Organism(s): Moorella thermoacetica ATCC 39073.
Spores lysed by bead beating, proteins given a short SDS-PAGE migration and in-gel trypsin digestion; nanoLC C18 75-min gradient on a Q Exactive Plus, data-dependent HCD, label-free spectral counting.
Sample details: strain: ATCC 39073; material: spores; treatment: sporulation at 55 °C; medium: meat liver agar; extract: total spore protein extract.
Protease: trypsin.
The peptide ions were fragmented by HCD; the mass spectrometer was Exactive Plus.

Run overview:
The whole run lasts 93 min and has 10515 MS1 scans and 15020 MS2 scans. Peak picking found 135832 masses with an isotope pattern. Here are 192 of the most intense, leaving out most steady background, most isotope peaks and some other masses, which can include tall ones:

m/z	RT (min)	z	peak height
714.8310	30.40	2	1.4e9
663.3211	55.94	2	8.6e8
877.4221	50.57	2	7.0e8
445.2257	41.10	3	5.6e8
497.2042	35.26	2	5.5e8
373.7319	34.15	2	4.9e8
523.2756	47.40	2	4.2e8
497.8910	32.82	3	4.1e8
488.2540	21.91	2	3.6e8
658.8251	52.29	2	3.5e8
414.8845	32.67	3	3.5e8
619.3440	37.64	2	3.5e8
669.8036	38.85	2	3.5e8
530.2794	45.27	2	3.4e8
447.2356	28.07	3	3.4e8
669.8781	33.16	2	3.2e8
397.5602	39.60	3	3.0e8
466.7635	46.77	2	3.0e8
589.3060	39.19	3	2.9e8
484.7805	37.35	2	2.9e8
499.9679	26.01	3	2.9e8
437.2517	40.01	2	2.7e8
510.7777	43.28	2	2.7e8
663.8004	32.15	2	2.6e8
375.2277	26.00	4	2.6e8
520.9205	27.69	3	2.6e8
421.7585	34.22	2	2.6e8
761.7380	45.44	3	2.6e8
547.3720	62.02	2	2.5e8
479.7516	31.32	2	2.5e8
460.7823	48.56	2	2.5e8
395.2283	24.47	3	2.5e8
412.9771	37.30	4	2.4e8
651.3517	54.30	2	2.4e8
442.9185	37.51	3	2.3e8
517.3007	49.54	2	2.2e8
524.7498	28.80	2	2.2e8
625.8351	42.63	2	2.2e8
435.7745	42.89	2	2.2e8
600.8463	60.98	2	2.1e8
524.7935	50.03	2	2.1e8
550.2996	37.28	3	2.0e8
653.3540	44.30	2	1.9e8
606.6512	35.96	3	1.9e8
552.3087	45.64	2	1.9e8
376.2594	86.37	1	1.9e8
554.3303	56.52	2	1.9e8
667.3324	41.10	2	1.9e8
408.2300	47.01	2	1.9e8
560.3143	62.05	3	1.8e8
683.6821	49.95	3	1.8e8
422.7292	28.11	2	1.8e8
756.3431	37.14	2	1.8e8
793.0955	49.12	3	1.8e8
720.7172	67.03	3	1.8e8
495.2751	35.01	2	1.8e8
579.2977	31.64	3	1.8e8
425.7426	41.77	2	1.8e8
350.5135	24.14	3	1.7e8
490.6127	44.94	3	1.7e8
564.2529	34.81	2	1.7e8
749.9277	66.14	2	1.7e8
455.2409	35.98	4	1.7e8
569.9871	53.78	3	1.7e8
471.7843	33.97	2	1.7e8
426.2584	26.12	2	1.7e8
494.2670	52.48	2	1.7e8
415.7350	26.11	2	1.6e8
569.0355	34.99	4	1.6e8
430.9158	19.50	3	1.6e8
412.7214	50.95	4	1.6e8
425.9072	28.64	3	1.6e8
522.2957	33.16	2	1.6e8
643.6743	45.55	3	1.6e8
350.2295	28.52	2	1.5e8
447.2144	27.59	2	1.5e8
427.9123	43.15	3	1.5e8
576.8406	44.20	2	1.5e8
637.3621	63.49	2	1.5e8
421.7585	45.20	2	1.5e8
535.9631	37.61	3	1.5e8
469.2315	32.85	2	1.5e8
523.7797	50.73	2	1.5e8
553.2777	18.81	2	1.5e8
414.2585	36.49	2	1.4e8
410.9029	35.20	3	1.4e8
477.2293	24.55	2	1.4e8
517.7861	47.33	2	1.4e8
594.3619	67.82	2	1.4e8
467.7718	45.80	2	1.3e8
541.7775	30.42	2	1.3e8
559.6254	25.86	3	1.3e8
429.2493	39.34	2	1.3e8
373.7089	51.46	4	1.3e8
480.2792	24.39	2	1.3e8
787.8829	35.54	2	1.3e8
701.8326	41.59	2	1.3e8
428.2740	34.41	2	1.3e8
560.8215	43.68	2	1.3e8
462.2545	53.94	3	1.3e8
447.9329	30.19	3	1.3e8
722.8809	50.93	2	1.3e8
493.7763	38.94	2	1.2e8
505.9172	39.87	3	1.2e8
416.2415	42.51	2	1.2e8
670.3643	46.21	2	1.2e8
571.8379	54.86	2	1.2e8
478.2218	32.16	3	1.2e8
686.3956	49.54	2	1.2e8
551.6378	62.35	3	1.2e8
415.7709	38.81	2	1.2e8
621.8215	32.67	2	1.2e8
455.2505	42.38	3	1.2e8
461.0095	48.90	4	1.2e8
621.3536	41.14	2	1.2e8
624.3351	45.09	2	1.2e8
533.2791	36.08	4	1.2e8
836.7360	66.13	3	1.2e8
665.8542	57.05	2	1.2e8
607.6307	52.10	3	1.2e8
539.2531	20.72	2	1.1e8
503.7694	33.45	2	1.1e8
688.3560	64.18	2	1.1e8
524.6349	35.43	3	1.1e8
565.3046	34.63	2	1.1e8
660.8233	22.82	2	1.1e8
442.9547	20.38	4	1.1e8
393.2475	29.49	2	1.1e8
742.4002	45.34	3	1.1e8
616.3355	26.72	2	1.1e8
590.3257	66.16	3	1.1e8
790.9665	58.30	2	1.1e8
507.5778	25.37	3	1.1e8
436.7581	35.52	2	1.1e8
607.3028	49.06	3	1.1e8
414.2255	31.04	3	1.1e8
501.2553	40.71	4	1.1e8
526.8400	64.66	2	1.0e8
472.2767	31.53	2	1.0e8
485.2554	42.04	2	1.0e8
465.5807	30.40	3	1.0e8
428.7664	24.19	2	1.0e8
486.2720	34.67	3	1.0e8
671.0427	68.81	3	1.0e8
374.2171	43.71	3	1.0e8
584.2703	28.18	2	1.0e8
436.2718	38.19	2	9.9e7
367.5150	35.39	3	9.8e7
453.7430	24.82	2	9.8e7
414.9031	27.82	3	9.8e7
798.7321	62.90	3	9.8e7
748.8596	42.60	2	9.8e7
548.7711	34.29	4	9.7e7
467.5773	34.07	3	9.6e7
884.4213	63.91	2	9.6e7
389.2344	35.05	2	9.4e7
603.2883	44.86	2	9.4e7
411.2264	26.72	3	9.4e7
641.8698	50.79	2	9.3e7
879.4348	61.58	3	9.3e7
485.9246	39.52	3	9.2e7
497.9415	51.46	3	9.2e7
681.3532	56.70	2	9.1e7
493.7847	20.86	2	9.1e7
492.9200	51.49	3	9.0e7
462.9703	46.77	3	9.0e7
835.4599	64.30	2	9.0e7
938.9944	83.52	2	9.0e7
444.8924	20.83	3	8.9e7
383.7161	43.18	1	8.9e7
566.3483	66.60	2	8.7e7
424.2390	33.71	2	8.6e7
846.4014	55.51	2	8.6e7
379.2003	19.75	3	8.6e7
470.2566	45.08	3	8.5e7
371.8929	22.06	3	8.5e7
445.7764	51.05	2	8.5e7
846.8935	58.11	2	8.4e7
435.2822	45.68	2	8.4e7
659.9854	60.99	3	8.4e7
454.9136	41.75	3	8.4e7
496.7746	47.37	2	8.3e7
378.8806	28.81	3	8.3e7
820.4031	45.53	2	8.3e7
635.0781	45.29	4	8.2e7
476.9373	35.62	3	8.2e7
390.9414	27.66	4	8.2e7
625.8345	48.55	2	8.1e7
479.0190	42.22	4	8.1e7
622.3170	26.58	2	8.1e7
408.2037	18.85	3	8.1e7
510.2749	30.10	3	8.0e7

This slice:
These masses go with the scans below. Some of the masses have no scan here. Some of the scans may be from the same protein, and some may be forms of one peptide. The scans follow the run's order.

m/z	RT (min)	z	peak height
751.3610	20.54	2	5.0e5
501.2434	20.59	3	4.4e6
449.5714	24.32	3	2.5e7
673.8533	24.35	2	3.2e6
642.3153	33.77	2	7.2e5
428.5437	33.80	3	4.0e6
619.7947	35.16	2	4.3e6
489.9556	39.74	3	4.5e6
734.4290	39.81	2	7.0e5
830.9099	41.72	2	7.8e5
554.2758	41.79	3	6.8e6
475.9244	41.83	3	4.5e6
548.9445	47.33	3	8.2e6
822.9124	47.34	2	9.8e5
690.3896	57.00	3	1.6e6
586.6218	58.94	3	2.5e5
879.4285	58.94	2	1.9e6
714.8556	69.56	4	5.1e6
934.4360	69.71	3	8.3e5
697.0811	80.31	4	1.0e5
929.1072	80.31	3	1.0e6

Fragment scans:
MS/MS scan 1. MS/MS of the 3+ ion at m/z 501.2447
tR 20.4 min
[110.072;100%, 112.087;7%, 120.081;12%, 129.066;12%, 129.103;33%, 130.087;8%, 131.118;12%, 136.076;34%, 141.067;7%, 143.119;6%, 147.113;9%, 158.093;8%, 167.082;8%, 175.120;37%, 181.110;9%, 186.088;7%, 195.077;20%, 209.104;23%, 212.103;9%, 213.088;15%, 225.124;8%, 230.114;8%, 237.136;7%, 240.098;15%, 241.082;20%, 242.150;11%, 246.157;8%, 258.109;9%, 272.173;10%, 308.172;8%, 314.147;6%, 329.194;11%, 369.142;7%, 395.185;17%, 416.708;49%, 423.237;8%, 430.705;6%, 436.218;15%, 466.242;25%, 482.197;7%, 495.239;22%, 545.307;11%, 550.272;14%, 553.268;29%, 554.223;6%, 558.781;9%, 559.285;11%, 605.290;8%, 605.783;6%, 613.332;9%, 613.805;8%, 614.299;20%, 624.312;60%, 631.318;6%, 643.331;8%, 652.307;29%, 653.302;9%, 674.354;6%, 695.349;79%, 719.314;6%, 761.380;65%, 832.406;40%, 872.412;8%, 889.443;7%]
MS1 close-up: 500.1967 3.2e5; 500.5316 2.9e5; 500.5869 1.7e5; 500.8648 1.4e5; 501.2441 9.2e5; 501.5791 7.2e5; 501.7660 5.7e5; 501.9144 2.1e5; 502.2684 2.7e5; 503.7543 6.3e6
Peak assignments: 175.120 -> y(1), 246.157 -> y(2), 466.242 -> y(4), 553.268 -> y(5), 624.312 -> y(6), 695.349 -> y(7), 832.406 -> y(8), 416.708 -> y(8)^2+, 558.781 -> y(11)^2+, 258.109 -> b(2), 158.093 -> y(1)-NH3, 550.272 -> y(11)-NH3^2+, 613.805 -> y(12)-H2O^2+, 614.299 -> y(12)-NH3^2+, 240.098 -> b(2)-H2O, 241.082 -> b(2)-NH3, 369.142 -> b(3)-NH3, 482.197 -> b(4)-H2O, 554.223 -> b(5)-NH3, 652.307 -> b(6)-H2O, 395.185 -> b(7)-H2O^2+, 430.705 -> b(8)-H2O^2+, 230.114 -> a(2), 495.239 -> prec-H2O^3+, 181.110 -> int HA-CO, 186.088 -> int NA, 209.104 -> int HA, 237.136 -> int VH, 308.172 -> int AVH, 314.147 -> int QNA, 110.072 -> imm. H, 112.087 -> imm. R-NH3, 136.076 -> imm. Y, 559.285 -> y(11)^2+ 13C
Likeliest peptide: QEQNAVHAASGYAR 0.99

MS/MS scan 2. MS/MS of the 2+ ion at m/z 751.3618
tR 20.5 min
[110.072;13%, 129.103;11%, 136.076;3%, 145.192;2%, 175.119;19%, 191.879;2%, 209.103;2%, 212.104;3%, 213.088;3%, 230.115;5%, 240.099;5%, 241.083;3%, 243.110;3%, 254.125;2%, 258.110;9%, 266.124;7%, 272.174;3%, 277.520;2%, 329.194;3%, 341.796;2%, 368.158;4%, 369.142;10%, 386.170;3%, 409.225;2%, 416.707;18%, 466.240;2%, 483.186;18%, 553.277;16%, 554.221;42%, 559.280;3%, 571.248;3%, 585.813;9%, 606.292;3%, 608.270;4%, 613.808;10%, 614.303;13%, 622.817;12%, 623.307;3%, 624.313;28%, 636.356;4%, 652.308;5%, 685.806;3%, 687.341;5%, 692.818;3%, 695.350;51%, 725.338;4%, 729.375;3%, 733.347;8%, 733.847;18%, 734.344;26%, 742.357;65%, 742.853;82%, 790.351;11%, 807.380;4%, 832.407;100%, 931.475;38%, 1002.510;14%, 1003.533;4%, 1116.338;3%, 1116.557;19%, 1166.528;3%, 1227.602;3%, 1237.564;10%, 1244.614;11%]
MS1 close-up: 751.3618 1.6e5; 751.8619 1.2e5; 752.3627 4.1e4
The same neutral mass as scan 1, in a different charge state and at about the same time. Recurring here: scan 1's b(2), y(1), y(4), y(5), y(6), y(7), y(8) and y(8)^2+.
Peak assignments: 175.119 -> y(1), 409.225 -> y(3), 466.240 -> y(4), 553.277 -> y(5), 624.313 -> y(6), 695.350 -> y(7), 832.407 -> y(8), 416.707 -> y(8)^2+, 931.475 -> y(9), 1002.510 -> y(10), 1116.557 -> y(11), 1244.614 -> y(12), 622.817 -> y(12)^2+, 687.341 -> y(13)^2+, 258.110 -> b(2), 386.170 -> b(3), 571.248 -> b(5), 807.380 -> b(7), 606.292 -> y(6)-H2O, 1227.602 -> y(12)-NH3, 613.808 -> y(12)-H2O^2+, 614.303 -> y(12)-NH3^2+, 240.099 -> b(2)-H2O, 241.083 -> b(2)-NH3, 368.158 -> b(3)-H2O, 369.142 -> b(3)-NH3, 483.186 -> b(4)-NH3, 554.221 -> b(5)-NH3, 652.308 -> b(6)-H2O, 790.351 -> b(7)-NH3, 230.115 -> a(2), 742.357 -> prec-H2O^2+, 742.853 -> prec-NH3^2+, 209.103 -> int HA, 243.110 -> int QN, 110.072 -> imm. H, 136.076 -> imm. Y
Likeliest peptide: QEQNAVHAASGYAR 0.99

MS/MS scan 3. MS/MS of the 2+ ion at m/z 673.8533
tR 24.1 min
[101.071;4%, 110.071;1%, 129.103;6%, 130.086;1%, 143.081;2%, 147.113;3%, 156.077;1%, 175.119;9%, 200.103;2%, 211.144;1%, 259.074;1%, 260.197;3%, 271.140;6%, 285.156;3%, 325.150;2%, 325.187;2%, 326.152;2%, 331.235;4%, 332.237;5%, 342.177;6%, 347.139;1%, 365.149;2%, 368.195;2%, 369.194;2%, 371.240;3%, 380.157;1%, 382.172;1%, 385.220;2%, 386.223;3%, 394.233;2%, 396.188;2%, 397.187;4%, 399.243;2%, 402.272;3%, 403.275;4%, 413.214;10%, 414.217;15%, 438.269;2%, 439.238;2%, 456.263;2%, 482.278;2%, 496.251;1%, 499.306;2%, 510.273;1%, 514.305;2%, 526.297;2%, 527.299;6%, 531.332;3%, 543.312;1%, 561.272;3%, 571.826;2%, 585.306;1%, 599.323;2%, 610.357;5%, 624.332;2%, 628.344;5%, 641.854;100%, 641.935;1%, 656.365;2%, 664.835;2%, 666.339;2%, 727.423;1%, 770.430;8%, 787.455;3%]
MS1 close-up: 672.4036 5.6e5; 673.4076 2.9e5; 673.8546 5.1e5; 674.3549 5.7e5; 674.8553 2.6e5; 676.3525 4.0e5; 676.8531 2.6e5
Peak assignments: 175.119 -> y(1), 371.240 -> y(3), 787.455 -> y(6), 394.233 -> y(6)^2+, 543.312 -> y(9)^2+, 571.826 -> y(10)^2+, 770.430 -> y(6)-NH3, 496.251 -> b(6)-CH4SO, 641.854 -> prec-CH4SO^2+, 101.071 -> imm. Q
Likeliest peptide: GM(ox)GQAVPYRPVR 0.90

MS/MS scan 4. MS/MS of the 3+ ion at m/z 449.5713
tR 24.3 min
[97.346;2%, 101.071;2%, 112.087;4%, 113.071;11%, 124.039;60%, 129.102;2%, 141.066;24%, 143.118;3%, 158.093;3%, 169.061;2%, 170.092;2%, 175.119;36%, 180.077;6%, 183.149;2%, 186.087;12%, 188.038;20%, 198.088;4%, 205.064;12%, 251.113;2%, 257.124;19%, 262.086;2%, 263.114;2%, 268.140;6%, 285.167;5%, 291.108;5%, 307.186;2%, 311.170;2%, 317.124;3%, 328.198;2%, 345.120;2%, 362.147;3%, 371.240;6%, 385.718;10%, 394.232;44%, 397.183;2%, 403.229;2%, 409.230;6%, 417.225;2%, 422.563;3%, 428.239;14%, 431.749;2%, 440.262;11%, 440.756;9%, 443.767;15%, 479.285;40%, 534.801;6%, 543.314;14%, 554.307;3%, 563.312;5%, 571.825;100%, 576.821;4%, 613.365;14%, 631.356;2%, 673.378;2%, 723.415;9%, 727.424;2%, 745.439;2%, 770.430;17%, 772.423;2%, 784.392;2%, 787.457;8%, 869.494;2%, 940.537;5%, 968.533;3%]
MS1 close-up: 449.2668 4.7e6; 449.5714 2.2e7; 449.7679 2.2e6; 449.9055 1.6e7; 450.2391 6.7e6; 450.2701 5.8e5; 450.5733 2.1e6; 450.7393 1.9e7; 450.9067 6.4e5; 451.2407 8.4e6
The same neutral mass as scan 3, at another charge and at about the same time. The peaks in common include that scan's y(1), y(3), y(6), y(6)^2+, y(9)^2+ and y(10)^2+.
Peak assignments: 175.119 -> y(1), 371.240 -> y(3), 787.457 -> y(6), 394.232 -> y(6)^2+, 443.767 -> y(7)^2+, 479.285 -> y(8)^2+, 543.314 -> y(9)^2+, 571.825 -> y(10)^2+, 205.064 -> b(2), 262.086 -> b(3), 158.093 -> y(1)-NH3, 673.378 -> y(5)-NH3, 770.430 -> y(6)-NH3, 385.718 -> y(6)-NH3^2+, 869.494 -> y(7)-NH3, 940.537 -> y(8)-NH3, 534.801 -> y(9)-NH3^2+, 563.312 -> y(10)-NH3^2+, 141.066 -> b(2)-CH4SO, 198.088 -> b(3)-CH4SO, 397.183 -> b(5)-CH4SO, 428.239 -> prec-CH4SO^3+, 186.087 -> int GQ, 257.124 -> int GQA, 417.225 -> int PYR, 101.071 -> imm. Q, 112.087 -> imm. R-NH3
Likeliest peptide: GM(ox)GQAVPYRPVR 0.99
Likely co-fragmented peptide: AGRPLLDR, 2+, precursor 449.27. Ions: 285.167 -> b(3), 403.229 -> y(3), 613.365 -> y(5), 723.415 -> b(7)

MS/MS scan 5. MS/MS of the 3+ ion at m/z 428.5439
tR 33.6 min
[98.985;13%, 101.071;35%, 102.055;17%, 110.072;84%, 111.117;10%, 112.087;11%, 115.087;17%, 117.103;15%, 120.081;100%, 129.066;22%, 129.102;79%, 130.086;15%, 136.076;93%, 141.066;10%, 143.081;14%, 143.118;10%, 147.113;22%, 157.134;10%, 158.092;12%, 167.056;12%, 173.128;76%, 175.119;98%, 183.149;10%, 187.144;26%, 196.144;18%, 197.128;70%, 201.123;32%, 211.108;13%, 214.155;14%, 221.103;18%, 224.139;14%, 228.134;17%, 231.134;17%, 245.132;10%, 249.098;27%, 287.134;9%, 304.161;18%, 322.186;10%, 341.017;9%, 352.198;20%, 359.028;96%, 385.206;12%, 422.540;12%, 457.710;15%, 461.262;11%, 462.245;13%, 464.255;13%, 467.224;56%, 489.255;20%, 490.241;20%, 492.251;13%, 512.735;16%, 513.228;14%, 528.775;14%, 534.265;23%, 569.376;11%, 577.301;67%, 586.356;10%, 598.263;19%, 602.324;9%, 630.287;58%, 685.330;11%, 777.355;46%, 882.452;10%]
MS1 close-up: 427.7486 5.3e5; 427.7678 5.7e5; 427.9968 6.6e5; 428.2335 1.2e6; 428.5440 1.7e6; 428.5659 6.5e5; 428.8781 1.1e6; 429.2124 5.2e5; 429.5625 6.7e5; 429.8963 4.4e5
Peak assignments: 175.119 -> y(1), 304.161 -> y(2), 467.224 -> y(3), 630.287 -> y(4), 777.355 -> y(5), 457.710 -> y(6)^2+, 158.092 -> y(1)-NH3, 287.134 -> y(2)-NH3, 512.735 -> y(7)-H2O^2+, 513.228 -> y(7)-NH3^2+, 224.139 -> b(2)-H2O, 352.198 -> b(3)-H2O, 489.255 -> b(4)-H2O, 490.241 -> b(4)-NH3, 245.132 -> b(4)-H2O^2+, 101.071 -> a(1), 214.155 -> a(2), 422.540 -> prec-H2O^3+, 102.055 -> imm. E, 110.072 -> imm. H, 112.087 -> imm. R-NH3, 120.081 -> imm. F, 136.076 -> imm. Y
Likeliest peptide: QLQHFYYER 0.99

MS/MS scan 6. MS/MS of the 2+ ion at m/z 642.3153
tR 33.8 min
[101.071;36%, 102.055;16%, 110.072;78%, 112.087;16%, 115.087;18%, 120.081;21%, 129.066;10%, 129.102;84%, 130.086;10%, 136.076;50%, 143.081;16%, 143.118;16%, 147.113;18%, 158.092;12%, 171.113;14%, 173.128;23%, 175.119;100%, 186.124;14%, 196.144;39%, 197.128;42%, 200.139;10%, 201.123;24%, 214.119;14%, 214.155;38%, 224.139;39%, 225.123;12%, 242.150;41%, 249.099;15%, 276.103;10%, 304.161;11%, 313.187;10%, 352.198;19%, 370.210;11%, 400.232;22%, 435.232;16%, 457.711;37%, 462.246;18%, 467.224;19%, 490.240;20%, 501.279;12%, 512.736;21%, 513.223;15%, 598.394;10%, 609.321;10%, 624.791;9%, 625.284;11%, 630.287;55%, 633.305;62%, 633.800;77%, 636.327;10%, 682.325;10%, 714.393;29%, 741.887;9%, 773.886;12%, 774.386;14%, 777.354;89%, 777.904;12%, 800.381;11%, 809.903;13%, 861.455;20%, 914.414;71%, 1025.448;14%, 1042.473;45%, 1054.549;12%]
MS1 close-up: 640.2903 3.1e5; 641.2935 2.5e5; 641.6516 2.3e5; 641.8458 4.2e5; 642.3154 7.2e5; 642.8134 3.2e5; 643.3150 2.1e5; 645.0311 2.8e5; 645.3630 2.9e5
The same neutral mass as scan 5, in a different charge state and at about the same time. Shared peaks include that scan's y(1), y(2), y(3), y(4), y(5) and y(6)^2+.
Peak assignments: 175.119 -> y(1), 304.161 -> y(2), 467.224 -> y(3), 630.287 -> y(4), 777.354 -> y(5), 914.414 -> y(6), 457.711 -> y(6)^2+, 1042.473 -> y(7), 242.150 -> b(2), 370.210 -> b(3), 158.092 -> y(1)-NH3, 1025.448 -> y(7)-NH3, 512.736 -> y(7)-H2O^2+, 513.223 -> y(7)-NH3^2+, 224.139 -> b(2)-H2O, 225.123 -> b(2)-NH3, 352.198 -> b(3)-H2O, 490.240 -> b(4)-NH3, 636.327 -> b(5)-H2O, 101.071 -> a(1), 214.155 -> a(2), 633.305 -> prec-H2O^2+, 633.800 -> prec-NH3^2+, 102.055 -> imm. E, 110.072 -> imm. H, 112.087 -> imm. R-NH3, 120.081 -> imm. F, 136.076 -> imm. Y
Likeliest peptide: QLQHFYYER 0.90
Likely co-fragmented peptide: AGM(ox)M(ox)FGGVTPGAR, 2+, precursor 642.30. Ions: 129.066 -> b(2), 276.103 -> b(3), 400.232 -> y(4), 501.279 -> y(5), 714.393 -> y(8), 861.455 -> y(9)

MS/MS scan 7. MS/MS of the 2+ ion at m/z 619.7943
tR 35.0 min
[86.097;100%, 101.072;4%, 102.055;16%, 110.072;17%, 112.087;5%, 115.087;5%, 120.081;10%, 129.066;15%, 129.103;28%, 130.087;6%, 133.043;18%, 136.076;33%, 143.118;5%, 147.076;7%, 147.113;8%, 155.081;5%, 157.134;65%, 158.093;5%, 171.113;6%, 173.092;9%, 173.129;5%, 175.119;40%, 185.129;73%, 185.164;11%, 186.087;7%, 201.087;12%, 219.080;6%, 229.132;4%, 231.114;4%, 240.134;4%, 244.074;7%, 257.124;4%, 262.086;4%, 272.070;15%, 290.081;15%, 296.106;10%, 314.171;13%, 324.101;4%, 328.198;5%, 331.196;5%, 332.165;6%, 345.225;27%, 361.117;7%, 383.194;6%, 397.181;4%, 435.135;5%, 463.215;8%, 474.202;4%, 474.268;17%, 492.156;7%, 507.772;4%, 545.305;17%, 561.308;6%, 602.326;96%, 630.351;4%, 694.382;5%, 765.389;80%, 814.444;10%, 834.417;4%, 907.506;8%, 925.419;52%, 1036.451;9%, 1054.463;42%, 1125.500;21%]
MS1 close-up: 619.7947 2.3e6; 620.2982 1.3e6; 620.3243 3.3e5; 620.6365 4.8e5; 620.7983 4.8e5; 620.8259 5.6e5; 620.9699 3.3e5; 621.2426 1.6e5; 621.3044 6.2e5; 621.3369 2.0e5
Peak assignments: 175.119 -> y(1), 345.225 -> y(3), 474.268 -> y(4), 545.305 -> y(5), 602.326 -> y(6), 765.389 -> y(7), 383.194 -> y(7)^2+, 925.419 -> y(8), 463.215 -> y(8)^2+, 1054.463 -> y(9), 1125.500 -> y(10), 185.129 -> b(2), 314.171 -> b(3), 474.202 -> b(4), 158.093 -> y(1)-NH3, 328.198 -> y(3)-NH3, 1036.451 -> y(9)-H2O, 157.134 -> a(2), 101.072 -> int GA-CO, 129.066 -> int GA, 143.118 -> int GL-CO, 171.113 -> int GL, 173.092 -> int AE-CO, 201.087 -> int AE, 262.086 -> int EC(cam)-CO, 272.070 -> int EC(cam)-H2O, 290.081 -> int EC(cam), 296.106 -> int C(cam)Y-CO, 324.101 -> int C(cam)Y, 361.117 -> int AEC(cam), 86.097 -> imm. L/I, 102.055 -> imm. E, 112.087 -> imm. R-NH3, 133.043 -> imm. C(cam), 136.076 -> imm. Y
Likeliest peptide: LAEC(cam)YGAEGLR 0.99

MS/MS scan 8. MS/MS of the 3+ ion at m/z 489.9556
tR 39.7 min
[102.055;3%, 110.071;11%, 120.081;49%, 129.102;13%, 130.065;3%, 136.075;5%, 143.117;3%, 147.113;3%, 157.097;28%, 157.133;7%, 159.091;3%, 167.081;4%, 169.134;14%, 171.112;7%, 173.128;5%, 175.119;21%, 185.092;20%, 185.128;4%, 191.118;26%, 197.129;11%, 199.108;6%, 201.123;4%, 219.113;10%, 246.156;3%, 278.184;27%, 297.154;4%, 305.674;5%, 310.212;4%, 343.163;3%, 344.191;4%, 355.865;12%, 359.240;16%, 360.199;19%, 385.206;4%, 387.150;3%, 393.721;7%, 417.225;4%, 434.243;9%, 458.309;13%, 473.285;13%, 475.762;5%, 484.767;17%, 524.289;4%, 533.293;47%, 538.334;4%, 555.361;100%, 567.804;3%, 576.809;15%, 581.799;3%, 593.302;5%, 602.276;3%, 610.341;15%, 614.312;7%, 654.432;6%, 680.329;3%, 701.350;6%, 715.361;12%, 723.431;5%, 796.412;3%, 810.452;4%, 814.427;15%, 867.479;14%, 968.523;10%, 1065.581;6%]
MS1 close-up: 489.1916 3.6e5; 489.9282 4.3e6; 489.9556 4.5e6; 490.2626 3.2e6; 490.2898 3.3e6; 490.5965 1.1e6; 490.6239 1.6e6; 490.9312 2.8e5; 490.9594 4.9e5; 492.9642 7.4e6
Peak assignments: 175.119 -> y(1), 246.156 -> y(2), 359.240 -> y(3), 458.309 -> y(4), 555.361 -> y(5), 278.184 -> y(5)^2+, 654.432 -> y(6), 201.123 -> b(2), 715.361 -> b(6), 814.427 -> b(7), 538.334 -> y(5)-NH3, 796.412 -> b(7)-H2O, 173.128 -> a(2), 310.212 -> int PVL, 344.191 -> int SKQ, 387.150 -> int QEE, 102.055 -> imm. E
Likeliest peptide: ISKQEEVVPVLAR 0.99
Likely co-fragmented peptide: FAPSPTGSLHIGGAR, 3+, precursor 489.93. Ions: 219.113 -> b(2), 360.199 -> y(4), 473.285 -> y(5), 610.341 -> y(6), 810.452 -> y(8), 867.479 -> y(9), 968.523 -> y(10), 1065.581 -> y(11)

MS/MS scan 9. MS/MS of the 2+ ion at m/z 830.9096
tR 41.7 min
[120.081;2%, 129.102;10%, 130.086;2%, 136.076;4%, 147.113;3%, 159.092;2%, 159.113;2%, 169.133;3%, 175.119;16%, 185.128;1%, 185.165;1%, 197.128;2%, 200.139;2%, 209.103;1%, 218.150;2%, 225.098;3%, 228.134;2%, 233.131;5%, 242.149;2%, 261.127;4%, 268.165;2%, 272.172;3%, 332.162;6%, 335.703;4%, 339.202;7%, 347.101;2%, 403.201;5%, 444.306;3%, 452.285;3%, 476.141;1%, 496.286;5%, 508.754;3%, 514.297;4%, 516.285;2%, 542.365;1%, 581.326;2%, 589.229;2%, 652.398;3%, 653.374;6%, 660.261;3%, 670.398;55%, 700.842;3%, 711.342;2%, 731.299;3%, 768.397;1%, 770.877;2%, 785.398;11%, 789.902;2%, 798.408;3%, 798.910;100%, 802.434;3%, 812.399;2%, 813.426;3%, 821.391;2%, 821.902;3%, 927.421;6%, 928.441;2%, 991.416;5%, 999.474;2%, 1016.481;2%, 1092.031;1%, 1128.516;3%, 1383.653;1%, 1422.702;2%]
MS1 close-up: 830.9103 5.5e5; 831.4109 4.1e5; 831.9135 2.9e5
Peak assignments: 175.119 -> y(1), 444.306 -> y(3), 670.398 -> y(5), 1016.481 -> y(8), 508.754 -> y(8)^2+, 700.842 -> y(12)^2+, 261.127 -> b(2), 332.162 -> b(3), 403.201 -> b(4), 516.285 -> b(5), 991.416 -> b(9), 652.398 -> y(5)-H2O, 653.374 -> y(5)-NH3, 768.397 -> y(6)-NH3, 999.474 -> y(8)-NH3, 1128.516 -> y(9)-NH3, 1383.653 -> y(12)-NH3, 197.128 -> b(2)-CH4SO, 268.165 -> b(3)-CH4SO, 339.202 -> b(4)-CH4SO, 452.285 -> b(5)-CH4SO, 581.326 -> b(6)-CH4SO, 812.399 -> b(8)-CH4SO, 927.421 -> b(9)-CH4SO, 1422.702 -> b(13)-CH4SO, 233.131 -> a(2), 798.910 -> prec-CH4SO^2+, 821.902 -> prec-H2O^2+, 347.101 -> int C(cam)AD, 476.141 -> int EC(cam)AD, 496.286 -> int PELR
Likeliest peptide: M(ox)IAALEC(cam)ADPELRR 0.99

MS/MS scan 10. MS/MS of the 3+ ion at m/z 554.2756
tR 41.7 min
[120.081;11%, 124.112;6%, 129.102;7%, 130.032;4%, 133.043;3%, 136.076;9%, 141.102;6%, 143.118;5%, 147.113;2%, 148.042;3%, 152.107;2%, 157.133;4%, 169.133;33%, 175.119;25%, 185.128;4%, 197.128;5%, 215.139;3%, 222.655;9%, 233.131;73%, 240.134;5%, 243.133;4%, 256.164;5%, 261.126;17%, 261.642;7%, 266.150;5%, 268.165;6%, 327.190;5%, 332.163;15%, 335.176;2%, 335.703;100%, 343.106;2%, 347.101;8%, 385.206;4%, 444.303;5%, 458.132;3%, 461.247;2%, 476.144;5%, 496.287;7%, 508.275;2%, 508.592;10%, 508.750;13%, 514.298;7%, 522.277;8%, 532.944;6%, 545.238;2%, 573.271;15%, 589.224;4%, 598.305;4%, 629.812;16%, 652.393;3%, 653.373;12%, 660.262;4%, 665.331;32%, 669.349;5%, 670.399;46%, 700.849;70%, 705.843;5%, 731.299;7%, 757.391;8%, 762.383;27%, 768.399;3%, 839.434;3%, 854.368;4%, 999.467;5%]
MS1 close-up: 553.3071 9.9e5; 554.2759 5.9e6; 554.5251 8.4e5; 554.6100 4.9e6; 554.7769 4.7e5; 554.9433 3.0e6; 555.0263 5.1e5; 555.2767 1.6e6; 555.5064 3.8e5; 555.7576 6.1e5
Same neutral mass as scan 9, at another charge and at about the same time. The peaks in common include that scan's b(2), b(3), y(1), y(3), y(5), y(8)^2+ and y(12)^2+.
Peak assignments: 175.119 -> y(1), 444.303 -> y(3), 222.655 -> y(3)^2+, 670.399 -> y(5), 335.703 -> y(5)^2+, 508.750 -> y(8)^2+, 573.271 -> y(9)^2+, 629.812 -> y(10)^2+, 665.331 -> y(11)^2+, 700.849 -> y(12)^2+, 757.391 -> y(13)^2+, 261.126 -> b(2), 332.163 -> b(3), 652.393 -> y(5)-H2O, 653.373 -> y(5)-NH3, 327.190 -> y(5)-NH3^2+, 768.399 -> y(6)-NH3, 839.434 -> y(7)-NH3, 999.467 -> y(8)-NH3, 197.128 -> b(2)-CH4SO, 268.165 -> b(3)-CH4SO, 233.131 -> a(2), 532.944 -> prec-CH4SO^3+, 157.133 -> int IA-CO, 185.128 -> int IA, 215.139 -> int LE-CO, 243.133 -> int LE, 256.164 -> int IAA, 347.101 -> int C(cam)AD, 385.206 -> int AALE, 476.144 -> int EC(cam)AD, 496.287 -> int PELR, 133.043 -> imm. C(cam)
Likeliest peptide: M(ox)IAALEC(cam)ADPELRR 0.99

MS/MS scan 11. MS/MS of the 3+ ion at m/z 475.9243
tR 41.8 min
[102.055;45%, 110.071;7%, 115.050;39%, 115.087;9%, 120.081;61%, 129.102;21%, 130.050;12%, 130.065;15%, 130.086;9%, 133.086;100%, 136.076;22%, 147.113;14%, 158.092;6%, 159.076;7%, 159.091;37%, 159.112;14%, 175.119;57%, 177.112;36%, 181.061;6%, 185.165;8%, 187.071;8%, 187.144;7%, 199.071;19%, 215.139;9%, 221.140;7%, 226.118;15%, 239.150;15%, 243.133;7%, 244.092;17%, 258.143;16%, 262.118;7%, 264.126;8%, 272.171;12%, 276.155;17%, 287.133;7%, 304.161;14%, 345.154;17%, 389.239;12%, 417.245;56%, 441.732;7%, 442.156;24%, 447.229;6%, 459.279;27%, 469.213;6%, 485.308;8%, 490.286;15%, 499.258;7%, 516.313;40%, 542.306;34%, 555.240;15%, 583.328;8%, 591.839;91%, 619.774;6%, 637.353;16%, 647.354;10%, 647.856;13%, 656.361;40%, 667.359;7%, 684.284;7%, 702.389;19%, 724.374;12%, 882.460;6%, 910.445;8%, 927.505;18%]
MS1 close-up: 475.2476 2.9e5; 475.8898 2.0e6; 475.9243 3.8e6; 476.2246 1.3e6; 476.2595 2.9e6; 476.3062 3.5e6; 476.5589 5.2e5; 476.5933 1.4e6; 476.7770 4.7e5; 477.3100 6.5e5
Peak assignments: 175.119 -> y(1), 304.161 -> y(2), 417.245 -> y(3), 516.313 -> y(4), 702.389 -> y(5), 927.505 -> y(7), 542.306 -> y(8)^2+, 591.839 -> y(9)^2+, 656.361 -> y(10)^2+, 115.050 -> b(2), 244.092 -> b(3), 499.258 -> b(5), 724.374 -> b(7), 910.445 -> b(8), 158.092 -> y(1)-NH3, 287.133 -> y(2)-NH3, 583.328 -> y(9)-NH3^2+, 647.354 -> y(10)-H2O^2+, 882.460 -> a(8), 159.076 -> int GE-CO, 187.071 -> int GE, 215.139 -> int IE-CO, 226.118 -> int PQ, 243.133 -> int IE, 102.055 -> imm. E, 159.091 -> imm. W, 647.856 -> y(10)-H2O^2+ 13C
Likeliest peptide: GGEVRPQWVIER 0.99

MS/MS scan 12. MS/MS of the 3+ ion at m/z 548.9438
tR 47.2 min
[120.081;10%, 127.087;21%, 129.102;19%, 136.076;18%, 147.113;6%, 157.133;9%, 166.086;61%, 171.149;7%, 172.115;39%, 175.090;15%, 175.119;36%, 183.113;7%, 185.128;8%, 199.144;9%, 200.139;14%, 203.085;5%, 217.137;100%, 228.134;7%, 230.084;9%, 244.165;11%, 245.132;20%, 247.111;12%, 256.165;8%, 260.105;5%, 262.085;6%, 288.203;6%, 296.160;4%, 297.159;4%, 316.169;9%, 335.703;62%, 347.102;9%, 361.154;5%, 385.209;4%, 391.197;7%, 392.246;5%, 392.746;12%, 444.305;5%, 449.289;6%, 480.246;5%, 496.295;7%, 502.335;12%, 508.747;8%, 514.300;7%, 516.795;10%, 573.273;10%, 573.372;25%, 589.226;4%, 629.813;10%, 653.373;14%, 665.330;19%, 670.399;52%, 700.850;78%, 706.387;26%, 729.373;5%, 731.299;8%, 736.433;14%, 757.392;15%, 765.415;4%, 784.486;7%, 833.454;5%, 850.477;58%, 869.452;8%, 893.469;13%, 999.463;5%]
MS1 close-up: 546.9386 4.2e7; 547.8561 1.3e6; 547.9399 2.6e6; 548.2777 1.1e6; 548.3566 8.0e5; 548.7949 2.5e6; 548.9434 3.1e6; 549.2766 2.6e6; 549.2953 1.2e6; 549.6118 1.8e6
Relative to scan 9, the neutral mass is about 16.00 Da lighter. The peaks in common include that scan's y(1), y(3), y(5), y(8)^2+ and y(12)^2+. Shifted by that mass: scan 9's b(2) to 245.132, b(3) to 316.169.
Peak assignments: 175.119 -> y(1), 444.305 -> y(3), 670.399 -> y(5), 335.703 -> y(5)^2+, 508.747 -> y(8)^2+, 573.273 -> y(9)^2+, 629.813 -> y(10)^2+, 665.330 -> y(11)^2+, 700.850 -> y(12)^2+, 757.392 -> y(13)^2+, 245.132 -> b(2), 316.169 -> b(3), 653.373 -> y(5)-NH3, 999.463 -> y(8)-NH3, 217.137 -> a(2), 157.133 -> int IA-CO, 185.128 -> int IA, 256.165 -> int IAA, 347.102 -> int C(cam)AD, 385.209 -> int AALE
Likeliest peptide: MIAALEC(cam)ADPELRR 0.99

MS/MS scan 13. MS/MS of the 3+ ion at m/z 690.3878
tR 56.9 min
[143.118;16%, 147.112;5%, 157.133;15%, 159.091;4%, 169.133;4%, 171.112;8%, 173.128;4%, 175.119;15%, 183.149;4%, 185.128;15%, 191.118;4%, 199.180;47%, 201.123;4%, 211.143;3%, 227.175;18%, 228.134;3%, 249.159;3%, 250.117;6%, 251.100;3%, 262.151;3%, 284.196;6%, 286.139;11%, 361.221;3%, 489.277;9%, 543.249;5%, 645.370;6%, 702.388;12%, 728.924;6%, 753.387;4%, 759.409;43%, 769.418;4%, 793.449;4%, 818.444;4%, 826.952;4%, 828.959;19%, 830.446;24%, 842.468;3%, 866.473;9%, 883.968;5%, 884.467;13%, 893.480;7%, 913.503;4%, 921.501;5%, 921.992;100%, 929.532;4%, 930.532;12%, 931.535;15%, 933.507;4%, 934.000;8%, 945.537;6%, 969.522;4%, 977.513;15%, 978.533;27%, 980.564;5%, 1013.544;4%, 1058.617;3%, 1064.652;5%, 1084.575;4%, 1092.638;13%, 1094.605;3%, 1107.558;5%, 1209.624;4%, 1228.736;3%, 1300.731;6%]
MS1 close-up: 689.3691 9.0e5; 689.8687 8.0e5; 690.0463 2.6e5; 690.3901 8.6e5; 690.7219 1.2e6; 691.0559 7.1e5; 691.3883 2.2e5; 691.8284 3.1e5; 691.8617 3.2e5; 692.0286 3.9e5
Peak assignments: 175.119 -> y(1), 262.151 -> y(2), 361.221 -> y(3), 489.277 -> y(4), 645.370 -> y(6), 702.388 -> y(7), 759.409 -> y(8), 830.446 -> y(9), 977.513 -> y(10), 1300.731 -> y(13), 728.924 -> y(14)^2+, 793.449 -> y(15)^2+, 828.959 -> y(16)^2+, 893.480 -> y(17)^2+, 921.992 -> y(18)^2+, 978.533 -> y(19)^2+, 227.175 -> b(2), 284.196 -> b(3), 769.418 -> b(7), 866.473 -> b(8), 1092.638 -> b(10), 969.522 -> y(19)-H2O^2+, 199.180 -> a(2), 143.118 -> int LG-CO, 171.112 -> int LG, 183.149 -> int PL-CO, 211.143 -> int PL, 228.134 -> int VQ
Likeliest peptide: ILGEAERPLIFAGGGVQVSR 0.99

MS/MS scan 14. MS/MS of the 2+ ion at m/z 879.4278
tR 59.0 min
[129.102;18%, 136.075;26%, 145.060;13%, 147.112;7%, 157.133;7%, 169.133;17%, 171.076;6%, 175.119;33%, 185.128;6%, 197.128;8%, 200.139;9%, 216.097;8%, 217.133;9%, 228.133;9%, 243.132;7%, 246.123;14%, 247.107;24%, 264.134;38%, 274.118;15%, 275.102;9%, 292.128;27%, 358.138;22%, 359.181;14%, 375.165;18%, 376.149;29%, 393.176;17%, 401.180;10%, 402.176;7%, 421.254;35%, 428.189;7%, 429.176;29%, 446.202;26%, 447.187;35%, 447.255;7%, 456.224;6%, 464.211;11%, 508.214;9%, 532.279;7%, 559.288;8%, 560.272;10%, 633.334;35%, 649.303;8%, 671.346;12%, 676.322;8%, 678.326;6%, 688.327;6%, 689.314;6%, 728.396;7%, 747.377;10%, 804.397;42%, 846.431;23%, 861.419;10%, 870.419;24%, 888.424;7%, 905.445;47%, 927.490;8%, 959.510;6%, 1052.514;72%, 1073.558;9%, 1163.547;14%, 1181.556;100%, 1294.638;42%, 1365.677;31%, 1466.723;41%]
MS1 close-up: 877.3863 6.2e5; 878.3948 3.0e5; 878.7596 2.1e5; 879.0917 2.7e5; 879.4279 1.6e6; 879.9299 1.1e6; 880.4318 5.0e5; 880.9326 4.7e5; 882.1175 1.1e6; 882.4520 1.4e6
Peak assignments: 175.119 -> y(1), 421.254 -> y(3), 633.334 -> y(5), 747.377 -> y(6), 804.397 -> y(7), 905.445 -> y(8), 1052.514 -> y(9), 1181.556 -> y(10), 1294.638 -> y(11), 1365.677 -> y(12), 1466.723 -> y(13), 292.128 -> b(2), 393.176 -> b(3), 464.211 -> b(4), 888.424 -> y(8)-NH3, 1163.547 -> y(10)-H2O, 274.118 -> b(2)-H2O, 275.102 -> b(2)-NH3, 375.165 -> b(3)-H2O, 376.149 -> b(3)-NH3, 446.202 -> b(4)-H2O, 447.187 -> b(4)-NH3, 559.288 -> b(5)-H2O, 560.272 -> b(5)-NH3, 688.327 -> b(6)-H2O, 689.314 -> b(6)-NH3, 264.134 -> a(2), 870.419 -> prec-H2O^2+, 157.133 -> int AI-CO, 185.128 -> int AI, 243.132 -> int IE, 136.075 -> imm. Y
Likeliest peptide: QYTAIEFTGNPDFVR 0.99

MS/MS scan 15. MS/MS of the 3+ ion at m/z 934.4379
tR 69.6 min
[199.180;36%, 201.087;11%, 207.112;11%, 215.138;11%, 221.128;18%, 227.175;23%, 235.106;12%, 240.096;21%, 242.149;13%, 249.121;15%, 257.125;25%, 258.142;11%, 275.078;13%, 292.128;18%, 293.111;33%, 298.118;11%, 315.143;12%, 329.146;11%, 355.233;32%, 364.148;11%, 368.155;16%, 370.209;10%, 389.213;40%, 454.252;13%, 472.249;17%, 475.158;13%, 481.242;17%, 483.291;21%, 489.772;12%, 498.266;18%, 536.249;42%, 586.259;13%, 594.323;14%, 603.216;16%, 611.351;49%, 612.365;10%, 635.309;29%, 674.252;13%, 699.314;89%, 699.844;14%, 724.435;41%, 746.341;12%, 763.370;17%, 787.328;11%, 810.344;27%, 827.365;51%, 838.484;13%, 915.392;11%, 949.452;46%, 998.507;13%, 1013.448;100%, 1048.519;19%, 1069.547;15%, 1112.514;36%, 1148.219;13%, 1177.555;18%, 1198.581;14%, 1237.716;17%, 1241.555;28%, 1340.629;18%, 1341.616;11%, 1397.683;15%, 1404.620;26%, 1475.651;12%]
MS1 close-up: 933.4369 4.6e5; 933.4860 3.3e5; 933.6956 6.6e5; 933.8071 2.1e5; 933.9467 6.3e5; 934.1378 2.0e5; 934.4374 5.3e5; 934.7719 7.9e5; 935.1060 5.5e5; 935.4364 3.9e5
Peak assignments: 389.213 -> y(3), 536.249 -> y(4), 699.314 -> y(5), 827.365 -> y(6), 1013.448 -> y(7), 1112.514 -> y(8), 1241.555 -> y(9), 1404.620 -> y(10), 1475.651 -> y(11), 227.175 -> b(2), 355.233 -> b(3), 483.291 -> b(4), 611.351 -> b(6), 724.435 -> b(7), 838.484 -> b(8), 998.507 -> b(9), 1069.547 -> b(10), 1198.581 -> b(11), 1397.683 -> b(13), 258.142 -> y(2)-NH3, 472.249 -> y(4)-CH4SO, 635.309 -> y(5)-CH4SO, 763.370 -> y(6)-CH4SO, 810.344 -> y(6)-NH3, 949.452 -> y(7)-CH4SO, 1048.519 -> y(8)-CH4SO, 1177.555 -> y(9)-CH4SO, 1340.629 -> y(10)-CH4SO, 594.323 -> b(6)-NH3, 199.180 -> a(2), 201.087 -> int AE, 207.112 -> int AY-CO, 235.106 -> int AY, 242.149 -> int IQ, 257.125 -> int QQ, 275.078 -> int NC(cam), 292.128 -> int QY, 293.111 -> int YE, 315.143 -> int WQ, 329.146 -> int AEQ, 364.148 -> int AYE, 370.209 -> int IQQ, 475.158 -> int NC(cam)AE
Likeliest peptide: IIQQGAINC(cam)AEQAYEVWQYM(ox)NQK 0.99

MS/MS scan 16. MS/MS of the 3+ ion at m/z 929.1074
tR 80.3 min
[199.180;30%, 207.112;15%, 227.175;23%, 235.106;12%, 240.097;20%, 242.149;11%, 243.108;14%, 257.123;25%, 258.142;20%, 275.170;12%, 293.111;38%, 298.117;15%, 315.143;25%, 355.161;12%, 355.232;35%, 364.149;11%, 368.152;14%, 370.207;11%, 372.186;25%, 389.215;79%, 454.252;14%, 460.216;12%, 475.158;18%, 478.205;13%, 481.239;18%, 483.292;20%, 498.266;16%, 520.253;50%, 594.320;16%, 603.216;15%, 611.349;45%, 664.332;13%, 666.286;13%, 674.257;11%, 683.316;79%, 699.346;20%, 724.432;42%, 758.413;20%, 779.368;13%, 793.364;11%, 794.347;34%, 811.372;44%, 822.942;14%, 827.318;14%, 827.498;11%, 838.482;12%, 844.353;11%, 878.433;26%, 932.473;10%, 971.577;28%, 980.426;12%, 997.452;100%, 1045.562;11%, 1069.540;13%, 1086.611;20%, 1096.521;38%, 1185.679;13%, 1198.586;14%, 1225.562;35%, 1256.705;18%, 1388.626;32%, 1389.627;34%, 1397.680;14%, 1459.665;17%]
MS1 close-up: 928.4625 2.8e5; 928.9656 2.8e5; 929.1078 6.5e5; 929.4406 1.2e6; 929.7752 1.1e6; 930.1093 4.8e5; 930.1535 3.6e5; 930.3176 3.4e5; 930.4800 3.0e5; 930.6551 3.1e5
Relative to scan 15, the neutral mass is about 15.99 Da lighter. The peaks in common include that scan's b(4), b(6), b(7), b(8), b(10), b(11), b(13) and y(3). Moved by the same mass: scan 15's y(4) to 520.253, y(5) to 683.316, y(6) to 811.372, y(7) to 997.452, y(8) to 1096.521.
Peak assignments: 275.170 -> y(2), 389.215 -> y(3), 520.253 -> y(4), 683.316 -> y(5), 811.372 -> y(6), 997.452 -> y(7), 1096.521 -> y(8), 1225.562 -> y(9), 1388.626 -> y(10), 1459.665 -> y(11), 227.175 -> b(2), 355.232 -> b(3), 483.292 -> b(4), 611.349 -> b(6), 724.432 -> b(7), 838.482 -> b(8), 1069.540 -> b(10), 1198.586 -> b(11), 1397.680 -> b(13), 258.142 -> y(2)-NH3, 372.186 -> y(3)-NH3, 666.286 -> y(5)-NH3, 794.347 -> y(6)-NH3, 980.426 -> y(7)-NH3, 594.320 -> b(6)-NH3, 199.180 -> a(2), 207.112 -> int AY-CO, 235.106 -> int AY, 242.149 -> int IQ, 243.108 -> int NQ, 257.123 -> int QQ, 293.111 -> int YE, 315.143 -> int WQ, 364.149 -> int AYE, 370.207 -> int IQQ, 475.158 -> int NC(cam)AE, 478.205 -> int WQY, 1389.627 -> y(10) 13C
Likeliest peptide: IIQQGAINC(cam)AEQAYEVWQYMNQK 0.99

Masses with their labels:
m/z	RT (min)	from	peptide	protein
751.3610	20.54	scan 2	QEQNAVHAASGYAR	Acetolactate synthase (Q2RG96)
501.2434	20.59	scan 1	QEQNAVHAASGYAR	Acetolactate synthase (Q2RG96)
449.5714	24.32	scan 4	GM(ox)GQAVPYRPVR	Coat F (Q2RGX7)
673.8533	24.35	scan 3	GM(ox)GQAVPYRPVR	Coat F (Q2RGX7)
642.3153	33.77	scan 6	QLQHFYYER	Acetolactate synthase (Q2RG96)
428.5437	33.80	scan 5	QLQHFYYER	Acetolactate synthase (Q2RG96)
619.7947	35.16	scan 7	LAEC(cam)YGAEGLR	Acetolactate synthase (Q2RG96)
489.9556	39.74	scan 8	ISKQEEVVPVLAR	Acetolactate synthase (Q2RG96)
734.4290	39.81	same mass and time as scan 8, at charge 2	ISKQEEVVPVLAR	Acetolactate synthase (Q2RG96)
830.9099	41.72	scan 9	M(ox)IAALEC(cam)ADPELRR	Coat F (Q2RGX7)
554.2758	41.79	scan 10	M(ox)IAALEC(cam)ADPELRR	Coat F (Q2RGX7)
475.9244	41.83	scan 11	GGEVRPQWVIER	Acetolactate synthase (Q2RG96)
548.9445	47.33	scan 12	MIAALEC(cam)ADPELRR	Coat F (Q2RGX7)
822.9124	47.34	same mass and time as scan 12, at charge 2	MIAALEC(cam)ADPELRR	Coat F (Q2RGX7)
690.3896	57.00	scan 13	ILGEAERPLIFAGGGVQVSR	Acetolactate synthase (Q2RG96)
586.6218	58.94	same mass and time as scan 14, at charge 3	QYTAIEFTGNPDFVR	Acetolactate synthase (Q2RG96)
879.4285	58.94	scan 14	QYTAIEFTGNPDFVR	Acetolactate synthase (Q2RG96)
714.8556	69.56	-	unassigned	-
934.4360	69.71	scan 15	IIQQGAINC(cam)AEQAYEVWQYM(ox)NQK	Coat F (Q2RGX7)
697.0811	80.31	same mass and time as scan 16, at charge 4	IIQQGAINC(cam)AEQAYEVWQYMNQK	Coat F (Q2RGX7)
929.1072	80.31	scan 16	IIQQGAINC(cam)AEQAYEVWQYMNQK	Coat F (Q2RGX7)

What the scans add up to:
- Scans 1, 2, 5, 6, 7, 8, 11, 13 and 14: 7 peptides of Acetolactate synthase (Moth_2256, Q2RG96). These scans cover residues 53-66, 203-222, 362-373 and 476-523 of its 560 residues.
- Scans 3, 4, 9, 10, 12, 15 and 16: 3 peptides of Coat F (Moth_2016, Q2RGX7). These scans cover residues 65-76 and 120-156 of its 190 residues.